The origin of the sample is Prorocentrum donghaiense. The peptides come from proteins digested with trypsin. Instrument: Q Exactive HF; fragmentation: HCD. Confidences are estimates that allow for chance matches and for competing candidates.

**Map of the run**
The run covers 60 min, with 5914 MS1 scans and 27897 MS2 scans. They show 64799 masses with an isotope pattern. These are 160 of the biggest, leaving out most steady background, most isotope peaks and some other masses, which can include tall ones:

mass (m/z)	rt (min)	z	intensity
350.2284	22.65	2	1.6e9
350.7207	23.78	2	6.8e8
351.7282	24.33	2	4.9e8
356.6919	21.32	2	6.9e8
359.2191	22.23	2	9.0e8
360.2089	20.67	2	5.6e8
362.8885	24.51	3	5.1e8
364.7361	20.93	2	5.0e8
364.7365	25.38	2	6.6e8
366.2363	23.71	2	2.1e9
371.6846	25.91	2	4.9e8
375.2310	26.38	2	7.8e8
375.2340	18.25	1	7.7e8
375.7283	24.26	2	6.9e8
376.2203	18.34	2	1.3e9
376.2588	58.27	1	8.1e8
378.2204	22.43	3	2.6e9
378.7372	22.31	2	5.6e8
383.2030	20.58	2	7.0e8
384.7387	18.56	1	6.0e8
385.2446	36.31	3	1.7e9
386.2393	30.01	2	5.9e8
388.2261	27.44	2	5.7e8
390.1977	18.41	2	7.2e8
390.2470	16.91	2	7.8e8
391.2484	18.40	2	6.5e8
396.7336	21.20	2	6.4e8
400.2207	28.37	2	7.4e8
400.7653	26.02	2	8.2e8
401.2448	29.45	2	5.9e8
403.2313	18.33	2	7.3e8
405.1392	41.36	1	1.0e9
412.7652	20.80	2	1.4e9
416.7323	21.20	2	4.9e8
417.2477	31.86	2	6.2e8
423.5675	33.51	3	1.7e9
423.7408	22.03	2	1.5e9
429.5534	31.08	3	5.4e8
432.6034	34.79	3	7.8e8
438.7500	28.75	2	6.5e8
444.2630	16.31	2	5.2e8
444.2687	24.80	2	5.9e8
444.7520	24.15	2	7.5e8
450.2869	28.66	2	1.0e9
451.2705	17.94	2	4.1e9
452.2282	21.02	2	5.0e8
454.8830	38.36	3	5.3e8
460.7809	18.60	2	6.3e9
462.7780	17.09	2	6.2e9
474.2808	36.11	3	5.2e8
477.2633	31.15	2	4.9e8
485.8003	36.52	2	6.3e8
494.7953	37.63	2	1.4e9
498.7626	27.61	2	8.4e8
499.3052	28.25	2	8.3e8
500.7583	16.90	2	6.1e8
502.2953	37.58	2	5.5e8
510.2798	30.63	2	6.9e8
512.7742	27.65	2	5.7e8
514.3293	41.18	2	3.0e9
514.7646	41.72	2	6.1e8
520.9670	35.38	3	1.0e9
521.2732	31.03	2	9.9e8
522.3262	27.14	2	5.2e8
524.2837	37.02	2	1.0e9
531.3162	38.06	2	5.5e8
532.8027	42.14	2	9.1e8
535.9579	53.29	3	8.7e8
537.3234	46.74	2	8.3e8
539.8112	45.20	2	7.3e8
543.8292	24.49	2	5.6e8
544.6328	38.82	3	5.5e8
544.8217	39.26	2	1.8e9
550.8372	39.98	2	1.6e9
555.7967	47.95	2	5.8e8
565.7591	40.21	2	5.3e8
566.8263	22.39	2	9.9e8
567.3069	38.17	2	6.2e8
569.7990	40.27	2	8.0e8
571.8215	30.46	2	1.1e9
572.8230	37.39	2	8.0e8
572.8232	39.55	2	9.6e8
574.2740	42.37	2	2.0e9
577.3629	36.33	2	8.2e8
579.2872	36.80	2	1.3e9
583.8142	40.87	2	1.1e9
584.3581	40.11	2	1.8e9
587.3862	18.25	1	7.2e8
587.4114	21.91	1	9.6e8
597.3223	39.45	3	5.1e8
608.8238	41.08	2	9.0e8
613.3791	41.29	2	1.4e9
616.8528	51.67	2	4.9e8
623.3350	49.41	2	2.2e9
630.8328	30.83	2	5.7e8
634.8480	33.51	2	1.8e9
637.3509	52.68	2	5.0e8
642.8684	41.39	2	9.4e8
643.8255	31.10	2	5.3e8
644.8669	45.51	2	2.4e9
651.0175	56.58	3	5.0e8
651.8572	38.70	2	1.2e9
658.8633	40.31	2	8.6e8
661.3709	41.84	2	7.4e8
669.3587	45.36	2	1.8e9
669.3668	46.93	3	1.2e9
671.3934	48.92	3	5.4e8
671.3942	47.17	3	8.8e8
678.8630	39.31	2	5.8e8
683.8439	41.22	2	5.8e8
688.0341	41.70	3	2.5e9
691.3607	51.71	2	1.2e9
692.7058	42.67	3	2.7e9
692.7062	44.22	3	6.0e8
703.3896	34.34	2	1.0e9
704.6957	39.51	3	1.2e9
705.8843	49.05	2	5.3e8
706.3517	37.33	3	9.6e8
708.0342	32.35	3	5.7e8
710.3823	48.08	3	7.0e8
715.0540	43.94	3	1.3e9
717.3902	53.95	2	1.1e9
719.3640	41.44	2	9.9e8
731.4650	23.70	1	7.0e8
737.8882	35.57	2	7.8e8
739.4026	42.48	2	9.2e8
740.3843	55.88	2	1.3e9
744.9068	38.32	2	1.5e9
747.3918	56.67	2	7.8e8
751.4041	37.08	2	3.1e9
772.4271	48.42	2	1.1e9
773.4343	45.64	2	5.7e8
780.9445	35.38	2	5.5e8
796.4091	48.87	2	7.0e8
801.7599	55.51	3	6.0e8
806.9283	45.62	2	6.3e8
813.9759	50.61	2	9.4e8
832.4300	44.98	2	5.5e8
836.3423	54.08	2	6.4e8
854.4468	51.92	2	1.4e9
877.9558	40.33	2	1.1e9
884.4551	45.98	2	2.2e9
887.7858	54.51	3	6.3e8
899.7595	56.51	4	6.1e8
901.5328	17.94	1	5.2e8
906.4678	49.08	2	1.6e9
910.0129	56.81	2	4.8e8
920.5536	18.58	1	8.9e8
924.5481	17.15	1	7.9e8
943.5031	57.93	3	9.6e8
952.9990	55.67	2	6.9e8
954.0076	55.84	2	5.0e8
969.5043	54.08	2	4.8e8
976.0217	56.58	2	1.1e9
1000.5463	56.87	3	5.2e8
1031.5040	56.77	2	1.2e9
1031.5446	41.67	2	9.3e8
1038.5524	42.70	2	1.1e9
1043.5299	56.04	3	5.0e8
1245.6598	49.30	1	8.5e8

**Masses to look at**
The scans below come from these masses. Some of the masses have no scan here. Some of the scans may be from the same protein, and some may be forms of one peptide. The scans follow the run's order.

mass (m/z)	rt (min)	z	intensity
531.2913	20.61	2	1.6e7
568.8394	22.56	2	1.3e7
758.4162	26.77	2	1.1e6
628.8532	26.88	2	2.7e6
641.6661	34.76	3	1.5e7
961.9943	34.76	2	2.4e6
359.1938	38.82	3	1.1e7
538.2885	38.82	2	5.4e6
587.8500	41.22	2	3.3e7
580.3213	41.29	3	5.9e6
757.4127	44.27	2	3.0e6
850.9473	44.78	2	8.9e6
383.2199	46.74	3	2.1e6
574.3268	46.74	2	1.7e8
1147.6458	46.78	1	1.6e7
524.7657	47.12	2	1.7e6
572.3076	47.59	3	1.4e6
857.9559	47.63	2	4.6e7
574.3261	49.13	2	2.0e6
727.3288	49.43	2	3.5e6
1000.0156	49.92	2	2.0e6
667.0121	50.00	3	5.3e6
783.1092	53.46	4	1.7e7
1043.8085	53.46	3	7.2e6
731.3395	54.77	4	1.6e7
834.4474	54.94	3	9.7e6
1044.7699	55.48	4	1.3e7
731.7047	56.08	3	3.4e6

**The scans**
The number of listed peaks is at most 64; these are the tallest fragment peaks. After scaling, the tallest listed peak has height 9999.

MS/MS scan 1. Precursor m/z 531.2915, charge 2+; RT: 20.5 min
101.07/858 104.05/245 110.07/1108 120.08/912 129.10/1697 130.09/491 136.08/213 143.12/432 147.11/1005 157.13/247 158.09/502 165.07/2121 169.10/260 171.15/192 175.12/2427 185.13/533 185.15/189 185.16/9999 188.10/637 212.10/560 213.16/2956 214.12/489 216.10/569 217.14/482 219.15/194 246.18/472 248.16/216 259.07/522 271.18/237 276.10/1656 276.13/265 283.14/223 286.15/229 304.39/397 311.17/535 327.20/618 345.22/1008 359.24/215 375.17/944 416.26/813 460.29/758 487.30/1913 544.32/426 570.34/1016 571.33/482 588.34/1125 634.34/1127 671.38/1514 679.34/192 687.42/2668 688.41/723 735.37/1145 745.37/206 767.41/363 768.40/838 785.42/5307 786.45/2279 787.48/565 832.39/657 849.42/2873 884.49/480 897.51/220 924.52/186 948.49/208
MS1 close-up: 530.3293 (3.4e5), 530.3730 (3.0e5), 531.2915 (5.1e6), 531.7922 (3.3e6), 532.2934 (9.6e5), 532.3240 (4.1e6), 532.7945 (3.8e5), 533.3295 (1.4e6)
Ranked matches:
* LVNTM(ox)AAGLR (confident)
Assigned peaks: 175.12: y1, 345.22: y3, 416.26: y4, 487.30: y5, 634.34: y6, 735.37: y7, 849.42: y8, 948.49: y9, 213.16: b2, 327.20: b3, 158.09: y1-NH3, 271.18: y2-NH3, 570.34: y6-CH4SO, 671.38: y7-CH4SO, 785.42: y8-CH4SO, 832.39: y8-NH3, 884.49: y9-CH4SO, 185.16: a2, 188.10: int. NT-CO, 214.12: int. VN, 216.10: int. NT, 104.05: Imm-M

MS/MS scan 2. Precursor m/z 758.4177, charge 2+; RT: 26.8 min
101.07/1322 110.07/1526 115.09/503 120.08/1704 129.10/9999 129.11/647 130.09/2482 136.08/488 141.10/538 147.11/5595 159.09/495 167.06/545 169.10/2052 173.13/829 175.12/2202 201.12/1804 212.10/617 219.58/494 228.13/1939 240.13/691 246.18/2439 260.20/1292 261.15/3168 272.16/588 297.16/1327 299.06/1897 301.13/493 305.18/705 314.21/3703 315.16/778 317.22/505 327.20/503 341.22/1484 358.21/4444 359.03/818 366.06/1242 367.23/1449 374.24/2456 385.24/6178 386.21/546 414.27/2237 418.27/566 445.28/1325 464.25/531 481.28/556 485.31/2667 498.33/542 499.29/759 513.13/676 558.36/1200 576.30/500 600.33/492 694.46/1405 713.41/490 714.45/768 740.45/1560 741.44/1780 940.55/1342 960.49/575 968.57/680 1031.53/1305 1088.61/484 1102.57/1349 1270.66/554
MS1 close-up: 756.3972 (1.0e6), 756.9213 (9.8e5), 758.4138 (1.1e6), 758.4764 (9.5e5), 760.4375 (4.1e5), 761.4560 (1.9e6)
Ranked matches: not identified

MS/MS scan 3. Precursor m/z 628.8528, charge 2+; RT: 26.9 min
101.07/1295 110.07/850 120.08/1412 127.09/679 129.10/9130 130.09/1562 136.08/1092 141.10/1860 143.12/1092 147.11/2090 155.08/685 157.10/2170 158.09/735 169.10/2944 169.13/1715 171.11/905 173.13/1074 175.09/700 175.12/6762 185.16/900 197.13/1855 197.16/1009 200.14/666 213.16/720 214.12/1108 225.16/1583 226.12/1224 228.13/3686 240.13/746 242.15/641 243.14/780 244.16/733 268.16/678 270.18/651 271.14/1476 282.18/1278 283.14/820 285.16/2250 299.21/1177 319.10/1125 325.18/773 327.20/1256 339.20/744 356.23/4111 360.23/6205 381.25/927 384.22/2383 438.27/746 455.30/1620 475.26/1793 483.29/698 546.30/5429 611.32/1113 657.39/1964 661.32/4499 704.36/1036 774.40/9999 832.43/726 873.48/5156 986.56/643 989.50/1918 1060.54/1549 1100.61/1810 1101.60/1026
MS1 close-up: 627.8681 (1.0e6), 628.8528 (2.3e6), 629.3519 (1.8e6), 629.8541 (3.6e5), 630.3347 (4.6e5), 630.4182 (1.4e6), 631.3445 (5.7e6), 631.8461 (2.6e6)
Ranked matches:
* GVGGLVLDAN(deam)GKR (confident)
Assigned peaks: 175.12: y1, 360.23: y3, 475.26: y4, 546.30: y5, 661.32: y6, 774.40: y7, 873.48: y8, 986.56: y9, 1100.61: y11, 157.10: b2, 214.12: b3, 271.14: b4, 384.22: b5, 483.29: b6, 158.09: y1-NH3, 129.10: a2, 243.14: a4, 356.23: a5, 455.30: a6, 143.12: int. GL-CO, 171.11: int. GL, 185.16: int. LV-CO, 213.16: int. LV, 228.13: int. GGL, 270.18: int. GLV, 327.20: int. VGGL

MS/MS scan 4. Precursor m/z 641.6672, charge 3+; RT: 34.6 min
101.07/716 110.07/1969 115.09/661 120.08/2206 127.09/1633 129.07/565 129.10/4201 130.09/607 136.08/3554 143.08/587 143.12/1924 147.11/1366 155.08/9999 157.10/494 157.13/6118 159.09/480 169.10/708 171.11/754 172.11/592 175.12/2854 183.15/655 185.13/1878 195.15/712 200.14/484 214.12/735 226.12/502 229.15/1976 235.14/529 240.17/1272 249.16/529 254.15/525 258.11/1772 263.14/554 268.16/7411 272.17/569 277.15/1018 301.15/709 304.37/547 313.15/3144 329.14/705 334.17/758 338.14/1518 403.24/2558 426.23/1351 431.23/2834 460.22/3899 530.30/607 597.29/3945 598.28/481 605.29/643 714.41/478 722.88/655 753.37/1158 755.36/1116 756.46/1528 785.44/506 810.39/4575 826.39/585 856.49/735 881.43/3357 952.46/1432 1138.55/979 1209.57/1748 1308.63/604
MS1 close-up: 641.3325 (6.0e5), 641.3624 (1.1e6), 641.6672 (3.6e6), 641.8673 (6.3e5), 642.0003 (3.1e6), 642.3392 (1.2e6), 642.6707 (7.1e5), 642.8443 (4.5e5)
Ranked matches:
* AIPGLYAAGEVAGGVHGNNR (probable)
Assigned peaks: 175.12: y1, 460.22: y4, 597.29: y5, 753.37: y7, 810.39: y8, 881.43: y9, 1308.63: y14, 185.13: b2, 157.13: a2, 214.12: int. GGV, 258.11: int. AGE, 268.16: int. IPG, 329.14: int. AAGE, 334.17: int. GLY, 431.23: int. PGLY, 110.07: Imm-H, 136.08: Imm-Y

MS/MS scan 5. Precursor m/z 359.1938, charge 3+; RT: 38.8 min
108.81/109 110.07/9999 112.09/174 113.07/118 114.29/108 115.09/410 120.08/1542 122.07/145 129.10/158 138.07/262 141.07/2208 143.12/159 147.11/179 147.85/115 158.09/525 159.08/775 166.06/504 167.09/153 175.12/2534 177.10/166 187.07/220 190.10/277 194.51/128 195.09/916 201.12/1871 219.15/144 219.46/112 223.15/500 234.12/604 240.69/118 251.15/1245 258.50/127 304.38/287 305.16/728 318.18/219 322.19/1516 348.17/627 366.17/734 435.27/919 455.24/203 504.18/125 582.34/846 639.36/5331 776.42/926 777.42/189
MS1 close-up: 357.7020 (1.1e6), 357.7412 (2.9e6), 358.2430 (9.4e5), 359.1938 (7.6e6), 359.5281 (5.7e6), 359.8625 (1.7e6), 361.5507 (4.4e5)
Ranked matches:
* ADLHGFLFR (confident)
Assigned peaks: 175.12: y1, 322.19: y2, 435.27: y3, 582.34: y4, 639.36: y5, 776.42: y6, 187.07: b2, 158.09: y1-NH3, 305.16: y2-NH3, 159.08: a2, 167.09: int. HG-CO, 195.09: int. HG, 223.15: int. LH-CO, 251.15: int. LH, 318.18: int. GFL, 366.17: int. DLH, 455.24: int. LHGF, 110.07: Imm-H, 112.09: Imm-R-NH3, 120.08: Imm-F

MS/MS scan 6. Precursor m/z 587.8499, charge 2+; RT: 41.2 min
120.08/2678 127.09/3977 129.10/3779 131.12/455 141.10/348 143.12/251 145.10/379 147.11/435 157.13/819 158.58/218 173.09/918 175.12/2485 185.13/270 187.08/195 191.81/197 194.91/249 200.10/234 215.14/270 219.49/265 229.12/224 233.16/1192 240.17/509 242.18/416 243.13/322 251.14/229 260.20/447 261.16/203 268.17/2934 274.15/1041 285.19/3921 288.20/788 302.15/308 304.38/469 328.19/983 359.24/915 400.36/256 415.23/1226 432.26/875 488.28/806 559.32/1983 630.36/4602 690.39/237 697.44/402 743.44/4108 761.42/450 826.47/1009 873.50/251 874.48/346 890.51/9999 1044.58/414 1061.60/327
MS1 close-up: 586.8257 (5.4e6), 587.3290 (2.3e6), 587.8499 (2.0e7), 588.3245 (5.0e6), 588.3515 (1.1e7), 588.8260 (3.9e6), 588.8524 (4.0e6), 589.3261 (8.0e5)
Ranked matches:
* IK(carb)FLAAEALR (probable)
Assigned peaks: 175.12: y1, 288.20: y2, 359.24: y3, 488.28: y4, 559.32: y5, 630.36: y6, 743.44: y7, 890.51: y8, 1061.60: y9, 285.19: b2, 432.26: b3, 1044.58: y9-NH3, 268.17: b2-NH3, 415.23: b3-NH3, 157.13: int. LA-CO, 185.13: int. LA, 233.16: int. FL-CO, 261.16: int. FL, 120.08: Imm-F

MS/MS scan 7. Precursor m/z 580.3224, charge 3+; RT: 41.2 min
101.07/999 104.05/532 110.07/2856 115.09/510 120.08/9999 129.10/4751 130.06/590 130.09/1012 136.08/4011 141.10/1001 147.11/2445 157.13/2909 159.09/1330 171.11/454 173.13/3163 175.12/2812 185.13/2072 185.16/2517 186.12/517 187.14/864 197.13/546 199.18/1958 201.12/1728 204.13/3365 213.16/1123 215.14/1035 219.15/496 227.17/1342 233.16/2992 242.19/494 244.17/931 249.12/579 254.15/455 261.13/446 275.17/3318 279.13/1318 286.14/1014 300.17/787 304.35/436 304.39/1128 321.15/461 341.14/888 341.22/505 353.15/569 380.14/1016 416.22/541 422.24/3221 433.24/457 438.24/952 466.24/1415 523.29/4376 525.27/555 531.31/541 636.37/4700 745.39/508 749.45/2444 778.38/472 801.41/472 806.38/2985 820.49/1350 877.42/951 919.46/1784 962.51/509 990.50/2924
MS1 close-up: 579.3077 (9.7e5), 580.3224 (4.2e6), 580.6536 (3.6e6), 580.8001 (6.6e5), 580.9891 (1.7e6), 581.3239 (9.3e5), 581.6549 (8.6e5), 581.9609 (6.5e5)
Ranked matches:
* LSQHPGGELAILTFAGK (confident)
Assigned peaks: 147.11: y1, 204.13: y2, 275.17: y3, 422.24: y4, 523.29: y5, 636.37: y6, 749.45: y7, 820.49: y8, 201.12: b2, 466.24: b4, 806.38: b8, 919.46: b9, 990.50: b10, 129.10: y1-H2O, 130.09: y1-NH3, 186.12: y2-H2O, 173.13: a2, 438.24: a4, 778.38: a8, 157.13: int. LA-CO, 185.13: int. LA, 187.14: int. LT-CO, 197.13: int. LT-H2O, 199.18: int. IL-CO, 215.14: int. LT, 227.17: int. IL, 249.12: int. TF, 341.14: int. PGGE, 353.15: int. SQH, 433.24: int. LTFA, 525.27: int. PGGELA, 101.07: Imm-Q, 110.07: Imm-H, 120.08: Imm-F

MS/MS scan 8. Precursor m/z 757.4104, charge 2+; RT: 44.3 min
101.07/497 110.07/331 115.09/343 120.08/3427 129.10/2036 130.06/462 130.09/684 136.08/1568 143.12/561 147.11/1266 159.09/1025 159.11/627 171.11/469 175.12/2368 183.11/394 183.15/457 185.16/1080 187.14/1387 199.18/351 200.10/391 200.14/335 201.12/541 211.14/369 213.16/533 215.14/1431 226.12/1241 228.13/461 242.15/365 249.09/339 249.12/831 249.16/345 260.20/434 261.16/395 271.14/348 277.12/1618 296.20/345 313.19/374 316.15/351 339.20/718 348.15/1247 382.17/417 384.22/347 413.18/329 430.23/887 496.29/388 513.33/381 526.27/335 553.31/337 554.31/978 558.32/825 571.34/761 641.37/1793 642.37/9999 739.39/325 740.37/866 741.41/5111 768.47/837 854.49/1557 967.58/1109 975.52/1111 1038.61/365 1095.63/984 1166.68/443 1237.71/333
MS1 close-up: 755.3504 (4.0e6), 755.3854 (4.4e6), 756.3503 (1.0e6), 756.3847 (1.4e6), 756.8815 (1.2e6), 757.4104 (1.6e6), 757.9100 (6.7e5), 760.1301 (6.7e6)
Ranked matches:
* FEAAGALLPMPAAVR (confident)
Assigned peaks: 175.12: y1, 741.41: y7, 854.49: y8, 967.58: y9, 1038.61: y10, 1095.63: y11, 1237.71: y13, 277.12: b2, 348.15: b3, 496.29: y5-NH3, 249.12: a2, 200.10: int. AAG, 242.15: int. GAL, 271.14: int. AAGA, 313.19: int. AGAL, 339.20: int. PAAV, 120.08: Imm-F

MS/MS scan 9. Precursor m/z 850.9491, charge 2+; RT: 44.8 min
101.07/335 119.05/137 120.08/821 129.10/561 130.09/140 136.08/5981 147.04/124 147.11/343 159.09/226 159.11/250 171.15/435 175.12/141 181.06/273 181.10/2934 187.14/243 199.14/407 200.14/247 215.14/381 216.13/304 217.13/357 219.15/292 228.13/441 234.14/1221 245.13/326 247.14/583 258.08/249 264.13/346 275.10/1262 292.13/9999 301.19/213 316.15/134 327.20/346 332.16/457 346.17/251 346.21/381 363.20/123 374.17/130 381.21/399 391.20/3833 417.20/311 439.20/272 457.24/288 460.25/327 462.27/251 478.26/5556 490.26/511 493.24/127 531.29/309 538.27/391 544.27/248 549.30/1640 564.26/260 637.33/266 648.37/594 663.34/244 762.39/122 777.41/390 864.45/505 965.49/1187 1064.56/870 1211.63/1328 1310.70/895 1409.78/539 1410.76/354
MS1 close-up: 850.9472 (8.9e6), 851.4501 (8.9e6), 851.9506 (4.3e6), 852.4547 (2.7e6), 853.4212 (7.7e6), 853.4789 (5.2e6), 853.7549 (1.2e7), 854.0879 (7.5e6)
Ranked matches:
* YQVVFVTSEVAPFSK (confident)
Assigned peaks: 147.11: y1, 234.14: y2, 381.21: y3, 478.26: y4, 549.30: y5, 648.37: y6, 777.41: y7, 864.45: y8, 965.49: y9, 1064.56: y10, 1211.63: y11, 1310.70: y12, 1409.78: y13, 292.13: b2, 391.20: b3, 490.26: b4, 637.33: b5, 129.10: y1-H2O, 130.09: y1-NH3, 216.13: y2-H2O, 460.25: y4-H2O, 531.29: y5-H2O, 275.10: b2-NH3, 374.17: b3-NH3, 264.13: a2, 363.20: a3, 462.27: a4, 171.15: int. VV-CO, 199.14: int. VV, 200.14: int. QV-CO, 217.13: int. PF-CO, 219.15: int. VF-CO, 228.13: int. QV, 245.13: int. PF, 247.14: int. VF, 316.15: int. SEV, 327.20: int. QVV, 332.16: int. PFS, 346.21: int. VVF, 417.20: int. VTSE, 101.07: Imm-Q, 120.08: Imm-F, 136.08: Imm-Y

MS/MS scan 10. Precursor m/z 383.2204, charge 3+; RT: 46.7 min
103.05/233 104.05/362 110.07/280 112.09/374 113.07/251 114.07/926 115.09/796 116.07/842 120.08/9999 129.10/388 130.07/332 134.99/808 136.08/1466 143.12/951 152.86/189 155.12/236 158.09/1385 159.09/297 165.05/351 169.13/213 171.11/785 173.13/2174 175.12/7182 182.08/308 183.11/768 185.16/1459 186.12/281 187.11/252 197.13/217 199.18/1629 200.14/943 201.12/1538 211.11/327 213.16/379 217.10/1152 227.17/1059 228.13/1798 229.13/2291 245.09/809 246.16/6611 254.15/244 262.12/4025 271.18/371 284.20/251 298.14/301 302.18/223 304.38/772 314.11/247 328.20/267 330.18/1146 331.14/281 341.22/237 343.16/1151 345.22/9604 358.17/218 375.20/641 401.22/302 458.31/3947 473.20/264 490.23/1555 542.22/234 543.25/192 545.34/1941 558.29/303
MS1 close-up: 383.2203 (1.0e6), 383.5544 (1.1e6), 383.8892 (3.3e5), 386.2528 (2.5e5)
Ranked matches:
* FNLDLSLVAR (confident)
Assigned peaks: 175.12: y1, 246.16: y2, 345.22: y3, 458.31: y4, 545.34: y5, 262.12: b2, 375.20: b3, 490.23: b4, 158.09: y1-NH3, 229.13: y2-NH3, 328.20: y3-NH3, 245.09: b2-NH3, 358.17: b3-NH3, 473.20: b4-NH3, 143.12: int. VA-CO, 171.11: int. VA, 173.13: int. LS-CO, 183.11: int. LS-H2O, 185.16: int. LV-CO, 200.14: int. NL-CO, 201.12: int. LS, 213.16: int. LV, 228.13: int. NL, 284.20: int. LVA, 343.16: int. NLD, 112.09: Imm-R-NH3, 120.08: Imm-F

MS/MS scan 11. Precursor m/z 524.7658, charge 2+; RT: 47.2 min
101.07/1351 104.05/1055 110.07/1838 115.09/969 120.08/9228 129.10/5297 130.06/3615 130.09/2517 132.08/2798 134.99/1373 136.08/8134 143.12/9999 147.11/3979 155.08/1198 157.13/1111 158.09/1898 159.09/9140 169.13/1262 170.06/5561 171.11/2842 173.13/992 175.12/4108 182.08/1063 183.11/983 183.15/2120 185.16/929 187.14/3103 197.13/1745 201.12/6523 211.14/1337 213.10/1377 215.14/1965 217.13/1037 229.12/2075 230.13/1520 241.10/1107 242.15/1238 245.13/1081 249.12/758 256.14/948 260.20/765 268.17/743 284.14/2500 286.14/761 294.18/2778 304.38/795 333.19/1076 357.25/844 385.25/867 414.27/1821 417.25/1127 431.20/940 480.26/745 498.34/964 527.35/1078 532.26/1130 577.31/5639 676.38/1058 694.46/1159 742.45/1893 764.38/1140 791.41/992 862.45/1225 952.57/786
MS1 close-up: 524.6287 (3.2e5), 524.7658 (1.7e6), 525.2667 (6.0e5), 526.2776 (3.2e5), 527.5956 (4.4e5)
Ranked matches:
* WADVPWFK (confident)
Assigned peaks: 147.11: y1, 294.18: y2, 480.26: y3, 577.31: y4, 676.38: y5, 791.41: y6, 862.45: y7, 129.10: y1-H2O, 130.09: y1-NH3, 230.13: a2, 286.14: int. ADV, 431.20: int. PWF, 120.08: Imm-F, 159.09: Imm-W

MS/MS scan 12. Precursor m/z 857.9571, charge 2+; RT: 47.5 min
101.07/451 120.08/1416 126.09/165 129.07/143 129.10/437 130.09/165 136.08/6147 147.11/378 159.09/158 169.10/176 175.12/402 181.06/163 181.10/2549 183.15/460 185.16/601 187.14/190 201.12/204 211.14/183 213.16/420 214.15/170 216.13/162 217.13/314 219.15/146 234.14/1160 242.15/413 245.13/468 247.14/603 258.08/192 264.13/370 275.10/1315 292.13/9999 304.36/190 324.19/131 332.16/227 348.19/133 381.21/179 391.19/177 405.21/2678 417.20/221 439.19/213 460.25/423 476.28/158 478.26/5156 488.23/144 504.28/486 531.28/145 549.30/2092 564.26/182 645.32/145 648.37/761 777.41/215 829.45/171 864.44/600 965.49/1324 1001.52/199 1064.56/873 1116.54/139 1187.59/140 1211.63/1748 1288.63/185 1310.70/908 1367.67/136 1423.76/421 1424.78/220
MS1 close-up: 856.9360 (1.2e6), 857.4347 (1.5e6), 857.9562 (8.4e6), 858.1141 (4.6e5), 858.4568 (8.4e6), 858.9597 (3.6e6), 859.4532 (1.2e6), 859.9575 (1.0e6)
Ranked matches:
* YQIVFVTSEVAPFSK (confident)
Assigned peaks: 147.11: y1, 234.14: y2, 381.21: y3, 478.26: y4, 549.30: y5, 648.37: y6, 777.41: y7, 864.44: y8, 965.49: y9, 1064.56: y10, 1211.63: y11, 1310.70: y12, 292.13: b2, 405.21: b3, 504.28: b4, 129.10: y1-H2O, 130.09: y1-NH3, 216.13: y2-H2O, 460.25: y4-H2O, 275.10: b2-NH3, 264.13: a2, 476.28: a4, 169.10: int. AP, 185.16: int. IV-CO, 201.12: int. VT, 213.16: int. IV, 214.15: int. QI-CO, 217.13: int. PF-CO, 219.15: int. VF-CO, 242.15: int. QI, 245.13: int. PF, 247.14: int. VF, 332.16: int. PFS, 348.19: int. FVT, 417.20: int. VTSE, 101.07: Imm-Q, 120.08: Imm-F, 136.08: Imm-Y

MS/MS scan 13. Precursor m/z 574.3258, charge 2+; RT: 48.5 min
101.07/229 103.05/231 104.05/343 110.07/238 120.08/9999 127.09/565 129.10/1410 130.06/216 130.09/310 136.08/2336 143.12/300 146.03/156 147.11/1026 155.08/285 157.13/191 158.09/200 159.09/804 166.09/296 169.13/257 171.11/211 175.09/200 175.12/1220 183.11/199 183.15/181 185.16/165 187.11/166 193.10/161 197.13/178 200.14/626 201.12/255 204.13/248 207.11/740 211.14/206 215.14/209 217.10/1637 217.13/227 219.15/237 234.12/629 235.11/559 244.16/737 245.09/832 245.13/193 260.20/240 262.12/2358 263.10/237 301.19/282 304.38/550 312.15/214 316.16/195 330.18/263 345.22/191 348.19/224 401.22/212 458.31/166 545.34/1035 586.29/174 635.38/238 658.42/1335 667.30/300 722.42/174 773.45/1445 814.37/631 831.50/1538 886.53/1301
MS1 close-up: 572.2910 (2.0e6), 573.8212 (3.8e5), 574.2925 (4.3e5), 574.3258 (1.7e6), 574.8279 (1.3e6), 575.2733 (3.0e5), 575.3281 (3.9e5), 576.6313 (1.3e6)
Same neutral mass as scan 10, in a different charge state, but 2 min later. Recurring here: that scan's b2, y1, y3, y4 and y5.
Ranked matches:
* FNLDLSLVAR (confident)
Assigned peaks: 175.12: y1, 345.22: y3, 458.31: y4, 545.34: y5, 658.42: y6, 773.45: y7, 886.53: y8, 262.12: b2, 158.09: y1-NH3, 245.09: b2-NH3, 586.29: b5-NH3, 234.12: a2, 143.12: int. VA-CO, 171.11: int. VA, 183.11: int. LS-H2O, 201.12: int. LS, 120.08: Imm-F

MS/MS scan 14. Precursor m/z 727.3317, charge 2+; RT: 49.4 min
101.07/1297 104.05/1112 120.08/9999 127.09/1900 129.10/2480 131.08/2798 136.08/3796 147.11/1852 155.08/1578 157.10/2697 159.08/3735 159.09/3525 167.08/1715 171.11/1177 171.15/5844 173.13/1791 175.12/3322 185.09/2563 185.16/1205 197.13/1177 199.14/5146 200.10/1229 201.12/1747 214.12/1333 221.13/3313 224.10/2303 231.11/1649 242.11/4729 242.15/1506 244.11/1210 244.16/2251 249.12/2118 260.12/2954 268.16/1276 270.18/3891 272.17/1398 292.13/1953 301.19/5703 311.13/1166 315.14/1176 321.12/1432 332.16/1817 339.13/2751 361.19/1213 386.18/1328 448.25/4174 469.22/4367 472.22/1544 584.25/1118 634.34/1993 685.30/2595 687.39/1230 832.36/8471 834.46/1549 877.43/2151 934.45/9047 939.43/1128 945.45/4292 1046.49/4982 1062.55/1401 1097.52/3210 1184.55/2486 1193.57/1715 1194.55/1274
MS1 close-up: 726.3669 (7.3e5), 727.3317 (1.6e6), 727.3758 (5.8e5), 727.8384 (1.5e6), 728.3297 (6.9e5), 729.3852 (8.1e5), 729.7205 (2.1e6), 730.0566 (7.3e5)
Ranked matches:
* DGPSYGGWWFGPK (confident)
Assigned peaks: 147.11: y1, 244.16: y2, 301.19: y3, 448.25: y4, 634.34: y5, 877.43: y7, 934.45: y8, 1097.52: y9, 1184.55: y10, 129.10: y1-H2O, 339.13: b4-H2O, 242.11: a3, 120.08: Imm-F, 136.08: Imm-Y, 159.09: Imm-W

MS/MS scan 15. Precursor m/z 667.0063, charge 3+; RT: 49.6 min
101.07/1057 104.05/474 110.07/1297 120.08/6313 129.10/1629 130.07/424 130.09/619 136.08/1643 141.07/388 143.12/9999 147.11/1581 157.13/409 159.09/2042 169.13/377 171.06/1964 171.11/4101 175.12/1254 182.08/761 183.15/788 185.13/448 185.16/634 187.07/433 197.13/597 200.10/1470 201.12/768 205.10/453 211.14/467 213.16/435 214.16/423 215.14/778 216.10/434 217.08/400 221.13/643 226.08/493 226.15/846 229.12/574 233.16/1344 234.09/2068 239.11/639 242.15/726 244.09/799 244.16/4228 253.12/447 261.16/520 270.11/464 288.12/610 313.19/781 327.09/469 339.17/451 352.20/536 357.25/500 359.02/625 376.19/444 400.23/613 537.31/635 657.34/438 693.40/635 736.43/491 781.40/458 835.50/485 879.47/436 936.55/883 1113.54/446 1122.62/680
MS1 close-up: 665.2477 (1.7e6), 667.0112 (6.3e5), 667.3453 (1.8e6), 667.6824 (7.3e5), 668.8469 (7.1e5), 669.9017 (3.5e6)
Ranked matches:
* GIADTFGSQWTVEHLLPK (probable)
Assigned peaks: 147.11: y1, 244.16: y2, 357.25: y3, 736.43: y6, 835.50: y7, 936.55: y8, 1122.62: y9, 171.11: b2, 242.15: b3, 129.10: y1-H2O, 130.09: y1-NH3, 226.15: y2-H2O, 339.17: b4-H2O, 143.12: a2, 214.16: a3, 157.13: int. IA-CO, 183.15: int. LP-CO, 185.13: int. IA, 187.07: int. AD, 201.12: int. TV, 205.10: int. FG, 211.14: int. LP, 216.10: int. SQ, 217.08: int. DT, 229.12: int. VE, 270.11: int. ADT-H2O, 288.12: int. ADT, 101.07: Imm-Q, 110.07: Imm-H, 120.08: Imm-F, 159.09: Imm-W

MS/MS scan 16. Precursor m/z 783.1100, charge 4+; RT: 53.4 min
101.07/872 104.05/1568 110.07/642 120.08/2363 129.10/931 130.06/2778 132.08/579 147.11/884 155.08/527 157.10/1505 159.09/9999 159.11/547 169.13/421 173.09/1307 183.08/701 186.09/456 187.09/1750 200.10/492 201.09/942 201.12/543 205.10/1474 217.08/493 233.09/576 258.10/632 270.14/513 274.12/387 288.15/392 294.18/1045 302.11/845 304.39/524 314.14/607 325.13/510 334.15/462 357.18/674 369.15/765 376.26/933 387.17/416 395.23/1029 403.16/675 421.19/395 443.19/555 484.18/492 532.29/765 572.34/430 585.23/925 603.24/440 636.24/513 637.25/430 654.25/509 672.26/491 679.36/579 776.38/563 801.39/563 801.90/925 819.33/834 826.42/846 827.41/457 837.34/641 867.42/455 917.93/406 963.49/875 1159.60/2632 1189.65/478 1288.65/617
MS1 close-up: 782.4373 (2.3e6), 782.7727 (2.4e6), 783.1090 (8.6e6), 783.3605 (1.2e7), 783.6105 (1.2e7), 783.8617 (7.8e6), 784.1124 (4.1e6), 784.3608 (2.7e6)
Ranked matches:
* EAWDTSFWSSVTMGGAQEPVHFFHTFK (confident)
Assigned peaks: 147.11: y1, 294.18: y2, 395.23: y3, 532.29: y4, 679.36: y5, 826.42: y6, 1159.60: y9, 1288.65: y10, 801.39: y14++, 201.09: b2, 387.17: b3, 603.24: b5, 837.34: b7, 129.10: y1-H2O, 183.08: b2-H2O, 369.15: b3-H2O, 484.18: b4-H2O, 585.23: b5-H2O, 672.26: b6-H2O, 819.33: b7-H2O, 173.09: a2, 186.09: int. GGA, 200.10: int. AQ, 201.12: int. VT, 205.10: int. TM-CO, 217.08: int. DT, 233.09: int. TM, 270.14: int. SVT-H2O, 274.12: int. WS, 288.15: int. SVT, 302.11: int. WD, 314.14: int. GGAQ, 334.15: int. FW, 403.16: int. WDT, 421.19: int. SFW, 101.07: Imm-Q, 104.05: Imm-M, 110.07: Imm-H, 120.08: Imm-F, 159.09: Imm-W

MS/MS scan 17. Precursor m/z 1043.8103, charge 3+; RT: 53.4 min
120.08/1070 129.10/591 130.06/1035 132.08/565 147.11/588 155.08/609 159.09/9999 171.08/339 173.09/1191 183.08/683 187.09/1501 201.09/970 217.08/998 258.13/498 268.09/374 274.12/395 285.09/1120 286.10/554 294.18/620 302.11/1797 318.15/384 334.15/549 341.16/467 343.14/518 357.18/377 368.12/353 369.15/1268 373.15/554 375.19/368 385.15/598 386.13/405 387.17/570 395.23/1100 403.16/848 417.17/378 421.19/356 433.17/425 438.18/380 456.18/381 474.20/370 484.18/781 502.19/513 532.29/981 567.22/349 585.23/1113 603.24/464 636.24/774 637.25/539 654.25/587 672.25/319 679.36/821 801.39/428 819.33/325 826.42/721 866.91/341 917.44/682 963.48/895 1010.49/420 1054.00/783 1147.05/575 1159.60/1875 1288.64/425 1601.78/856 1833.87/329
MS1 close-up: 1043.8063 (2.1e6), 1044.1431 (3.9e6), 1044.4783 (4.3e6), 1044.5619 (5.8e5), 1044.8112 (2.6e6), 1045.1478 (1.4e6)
Same neutral mass as scan 16, in a different charge state and at about the same time. Shared peaks include scan 16's y2, y3, y4, y5, y6, y9, y10 and y14++.
Ranked matches:
* EAWDTSFWSSVTMGGAQEPVHFFHTFK (confident)
Assigned peaks: 147.11: y1, 294.18: y2, 395.23: y3, 532.29: y4, 679.36: y5, 826.42: y6, 963.48: y7, 1159.60: y9, 1288.64: y10, 1601.78: y14, 801.39: y14++, 866.91: y15++, 1833.87: y16, 917.44: y16++, 1010.49: y18++, 1054.00: y19++, 1147.05: y20++, 201.09: b2, 387.17: b3, 502.19: b4, 603.24: b5, 129.10: y1-H2O, 183.08: b2-H2O, 369.15: b3-H2O, 484.18: b4-H2O, 585.23: b5-H2O, 672.25: b6-H2O, 819.33: b7-H2O, 173.09: a2, 474.20: a4, 217.08: int. DT, 274.12: int. WS, 302.11: int. WD, 334.15: int. FW, 373.15: int. AWD, 385.15: int. WDT-H2O, 403.16: int. WDT, 421.19: int. SFW, 120.08: Imm-F, 159.09: Imm-W

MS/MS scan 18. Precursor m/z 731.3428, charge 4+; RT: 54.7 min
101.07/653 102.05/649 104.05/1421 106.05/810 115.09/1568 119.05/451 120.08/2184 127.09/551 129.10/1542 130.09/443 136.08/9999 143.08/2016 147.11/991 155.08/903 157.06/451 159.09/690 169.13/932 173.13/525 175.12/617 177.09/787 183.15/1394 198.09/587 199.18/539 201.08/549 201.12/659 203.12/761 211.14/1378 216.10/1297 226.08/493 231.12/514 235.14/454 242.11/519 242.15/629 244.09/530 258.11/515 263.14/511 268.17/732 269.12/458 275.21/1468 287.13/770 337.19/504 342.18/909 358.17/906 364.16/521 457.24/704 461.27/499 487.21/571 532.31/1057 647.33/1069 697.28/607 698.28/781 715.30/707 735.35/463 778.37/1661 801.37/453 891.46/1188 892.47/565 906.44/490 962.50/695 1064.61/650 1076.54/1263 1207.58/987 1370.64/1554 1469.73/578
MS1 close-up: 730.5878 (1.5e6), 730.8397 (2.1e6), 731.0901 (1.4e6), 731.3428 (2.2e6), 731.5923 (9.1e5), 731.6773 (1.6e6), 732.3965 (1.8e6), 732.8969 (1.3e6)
Ranked matches: unassigned

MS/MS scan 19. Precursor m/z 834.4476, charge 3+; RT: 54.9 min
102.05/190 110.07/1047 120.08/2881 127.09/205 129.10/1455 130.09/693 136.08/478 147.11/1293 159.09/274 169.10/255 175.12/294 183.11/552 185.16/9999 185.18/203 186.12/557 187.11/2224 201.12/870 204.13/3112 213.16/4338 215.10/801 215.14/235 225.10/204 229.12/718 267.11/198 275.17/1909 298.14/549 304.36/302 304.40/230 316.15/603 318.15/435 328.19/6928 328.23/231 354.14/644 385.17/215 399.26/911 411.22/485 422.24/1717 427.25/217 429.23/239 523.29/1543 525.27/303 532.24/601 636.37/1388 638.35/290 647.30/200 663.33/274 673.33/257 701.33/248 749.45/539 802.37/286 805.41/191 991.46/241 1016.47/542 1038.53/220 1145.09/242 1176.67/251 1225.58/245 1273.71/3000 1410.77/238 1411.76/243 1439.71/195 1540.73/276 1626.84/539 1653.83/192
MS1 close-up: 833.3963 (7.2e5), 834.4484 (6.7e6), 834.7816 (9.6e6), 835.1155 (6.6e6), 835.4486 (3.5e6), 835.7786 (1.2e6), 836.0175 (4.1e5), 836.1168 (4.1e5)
Against scan 7, this peptide measures about 762.38 Da heavier. Shared peaks include that scan's y1, y2, y3, y4, y5, y6 and y7.
Ranked matches:
* VLDVTSFLSQ(deam)HPGGELAILTFAGK (probable)
Assigned peaks: 147.11: y1, 204.13: y2, 275.17: y3, 422.24: y4, 523.29: y5, 636.37: y6, 749.45: y7, 1176.67: y12, 1273.71: y13, 1410.77: y14, 1626.84: y16, 1145.09: y22++, 213.16: b2, 328.19: b3, 427.25: b4, 663.33: b12++, 1439.71: b14, 129.10: y1-H2O, 130.09: y1-NH3, 186.12: y2-H2O, 187.11: y2-NH3, 805.41: y16-NH3++, 185.16: a2, 399.26: a4, 183.11: int. VT-H2O, 201.12: int. VT, 215.10: int. DV, 215.14: int. LT, 229.12: int. LD, 267.11: int. Q(deam)H, 298.14: int. DVT-H2O, 316.15: int. DVT, 354.14: int. SQ(deam)H, 429.23: int. LDVT, 525.27: int. PGGELA, 102.05: Imm-E, 110.07: Imm-H, 120.08: Imm-F, 1411.76: y14 isotope

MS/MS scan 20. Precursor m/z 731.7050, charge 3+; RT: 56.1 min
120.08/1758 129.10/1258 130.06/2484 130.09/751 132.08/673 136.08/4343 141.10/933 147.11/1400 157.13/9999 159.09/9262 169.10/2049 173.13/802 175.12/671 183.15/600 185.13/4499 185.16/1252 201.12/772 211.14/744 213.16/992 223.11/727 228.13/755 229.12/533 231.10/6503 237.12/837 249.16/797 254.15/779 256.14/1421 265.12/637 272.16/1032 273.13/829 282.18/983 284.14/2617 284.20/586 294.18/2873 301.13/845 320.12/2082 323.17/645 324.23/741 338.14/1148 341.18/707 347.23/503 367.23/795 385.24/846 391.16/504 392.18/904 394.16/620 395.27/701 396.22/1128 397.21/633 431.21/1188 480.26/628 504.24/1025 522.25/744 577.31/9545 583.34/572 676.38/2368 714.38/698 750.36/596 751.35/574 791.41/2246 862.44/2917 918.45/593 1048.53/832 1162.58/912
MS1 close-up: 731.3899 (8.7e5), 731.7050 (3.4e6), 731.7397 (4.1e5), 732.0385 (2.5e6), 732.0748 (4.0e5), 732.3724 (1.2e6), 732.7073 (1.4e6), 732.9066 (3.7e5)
Relative to scan 11, this peptide measures about 1144.58 Da heavier. The peaks in common include that scan's y1, y2, y3, y4, y5, y6 and y7.
Ranked matches:
* AISSYIDPALNWADVPWFK (confident)
Assigned peaks: 147.11: y1, 294.18: y2, 480.26: y3, 577.31: y4, 676.38: y5, 791.41: y6, 862.44: y7, 1048.53: y8, 1162.58: y9, 185.13: b2, 272.16: b3, 522.25: b5, 750.36: b7, 918.45: b9, 129.10: y1-H2O, 130.09: y1-NH3, 254.15: b3-H2O, 341.18: b4-H2O, 504.24: b5-H2O, 157.13: a2, 141.10: int. PA-CO, 169.10: int. PA, 173.13: int. IS-CO, 201.12: int. IS, 228.13: int. LN, 229.12: int. ID, 256.14: int. PW-CO, 273.13: int. NW-CO, 282.18: int. PAL, 284.14: int. PW, 301.13: int. NW, 320.12: int. SSY-H2O, 338.14: int. SSY, 392.18: int. YID, 396.22: int. PALN, 397.21: int. IDPA, 431.21: int. PWF, 120.08: Imm-F, 136.08: Imm-Y, 159.09: Imm-W

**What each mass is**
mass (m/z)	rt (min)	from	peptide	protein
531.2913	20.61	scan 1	LVNTM(ox)AAGLR	Granule-bound starch synthase 1, chloroplastic/amyloplastic (A0ABN9XWZ1)
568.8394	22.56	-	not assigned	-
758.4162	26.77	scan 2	not assigned	-
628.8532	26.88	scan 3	GVGGLVLDAN(deam)GKR	Cytochrome b5 heme-binding domain-containing protein (A0ABN9PSL7)
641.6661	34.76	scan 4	AIPGLYAAGEVAGGVHGNNR	Cytochrome b5 heme-binding domain-containing protein (A0ABN9PSL7)
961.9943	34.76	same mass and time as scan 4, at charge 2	AIPGLYAAGEVAGGVHGNNR	Cytochrome b5 heme-binding domain-containing protein (A0ABN9PSL7)
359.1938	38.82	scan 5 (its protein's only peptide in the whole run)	ADLHGFLFR	Stalled ribosome sensor GCN1-like N-terminal domain-containing protein (A0ABN9S081) (rests on one peptide)
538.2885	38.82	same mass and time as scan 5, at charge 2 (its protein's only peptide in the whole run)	ADLHGFLFR	Stalled ribosome sensor GCN1-like N-terminal domain-containing protein (A0ABN9S081) (rests on one peptide)
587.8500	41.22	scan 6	IK(carb)FLAAEALR	Cytochrome b5 heme-binding domain-containing protein (A0ABN9PSL7)
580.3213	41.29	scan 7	LSQHPGGELAILTFAGK	Cytochrome b5 heme-binding domain-containing protein (A0ABN9PSL7)
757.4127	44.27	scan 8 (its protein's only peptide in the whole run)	FEAAGALLPMPAAVR	Protein-serine/threonine kinase (A0ABN9QAM1) (rests on one peptide)
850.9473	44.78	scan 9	YQVVFVTSEVAPFSK	a variant or close relative of Granule-bound starch synthase 1, chloroplastic/amyloplastic (A0ABN9XWZ1)
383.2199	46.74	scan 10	FNLDLSLVAR	Cytochrome b5 heme-binding domain-containing protein (A0ABN9PSL7)
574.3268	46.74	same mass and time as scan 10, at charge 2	FNLDLSLVAR	Cytochrome b5 heme-binding domain-containing protein (A0ABN9PSL7)
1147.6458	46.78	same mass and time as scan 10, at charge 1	FNLDLSLVAR	Cytochrome b5 heme-binding domain-containing protein (A0ABN9PSL7)
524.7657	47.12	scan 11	WADVPWFK	Uncharacterized protein (A0ABN9T029)
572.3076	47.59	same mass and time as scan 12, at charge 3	YQIVFVTSEVAPFSK	Granule-bound starch synthase 1, chloroplastic/amyloplastic (A0ABN9XWZ1)
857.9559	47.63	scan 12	YQIVFVTSEVAPFSK	Granule-bound starch synthase 1, chloroplastic/amyloplastic (A0ABN9XWZ1)
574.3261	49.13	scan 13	FNLDLSLVAR	Cytochrome b5 heme-binding domain-containing protein (A0ABN9PSL7)
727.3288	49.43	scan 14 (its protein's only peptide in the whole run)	DGPSYGGWWFGPK	Reticulocyte-binding protein 2-like a (A0ABN9WQX7) (rests on one peptide)
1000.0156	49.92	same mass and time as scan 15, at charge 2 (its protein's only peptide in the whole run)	GIADTFGSQWTVEHLLPK	Phosphatase PP2A regulatory subunit A/Splicing factor 3B subunit 1-like HEAT repeat domain-containing protein (A0ABN9XKF4) (rests on one peptide)
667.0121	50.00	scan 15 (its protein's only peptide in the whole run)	GIADTFGSQWTVEHLLPK	Phosphatase PP2A regulatory subunit A/Splicing factor 3B subunit 1-like HEAT repeat domain-containing protein (A0ABN9XKF4) (rests on one peptide)
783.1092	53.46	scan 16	EAWDTSFWSSVTMGGAQEPVHFFHTFK	a variant or close relative of Granule-bound starch synthase 1, chloroplastic/amyloplastic (A0ABN9XWZ1)
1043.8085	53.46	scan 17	EAWDTSFWSSVTMGGAQEPVHFFHTFK	a variant or close relative of Granule-bound starch synthase 1, chloroplastic/amyloplastic (A0ABN9XWZ1)
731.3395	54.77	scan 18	not assigned	-
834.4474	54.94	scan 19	VLDVTSFLSQ(deam)HPGGELAILTFAGK	Cytochrome b5 heme-binding domain-containing protein (A0ABN9PSL7)
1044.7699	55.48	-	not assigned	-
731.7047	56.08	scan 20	AISSYIDPALNWADVPWFK	Uncharacterized protein (A0ABN9T029)

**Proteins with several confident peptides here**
- Scans 1, 9, 12, 16 and 17: 4 peptides of Granule-bound starch synthase 1, chloroplastic/amyloplastic (PCOR1329_LOCUS80560, A0ABN9XWZ1, Prorocentrum cordatum) or of its close relatives.
- Scans 3, 4, 6, 7, 10, 13 and 19: 6 peptides of Cytochrome b5 heme-binding domain-containing protein (PCOR1329_LOCUS5604, A0ABN9PSL7, Prorocentrum cordatum). These scans cover residues 106-115, 263-285, 443-462 and 573-596 of its 1177 residues.
- Scans 11 and 20: 2 peptides of Uncharacterized protein (PCOR1329_LOCUS34230, A0ABN9T029, Prorocentrum cordatum). These scans cover residues 323-341 of its 512 residues.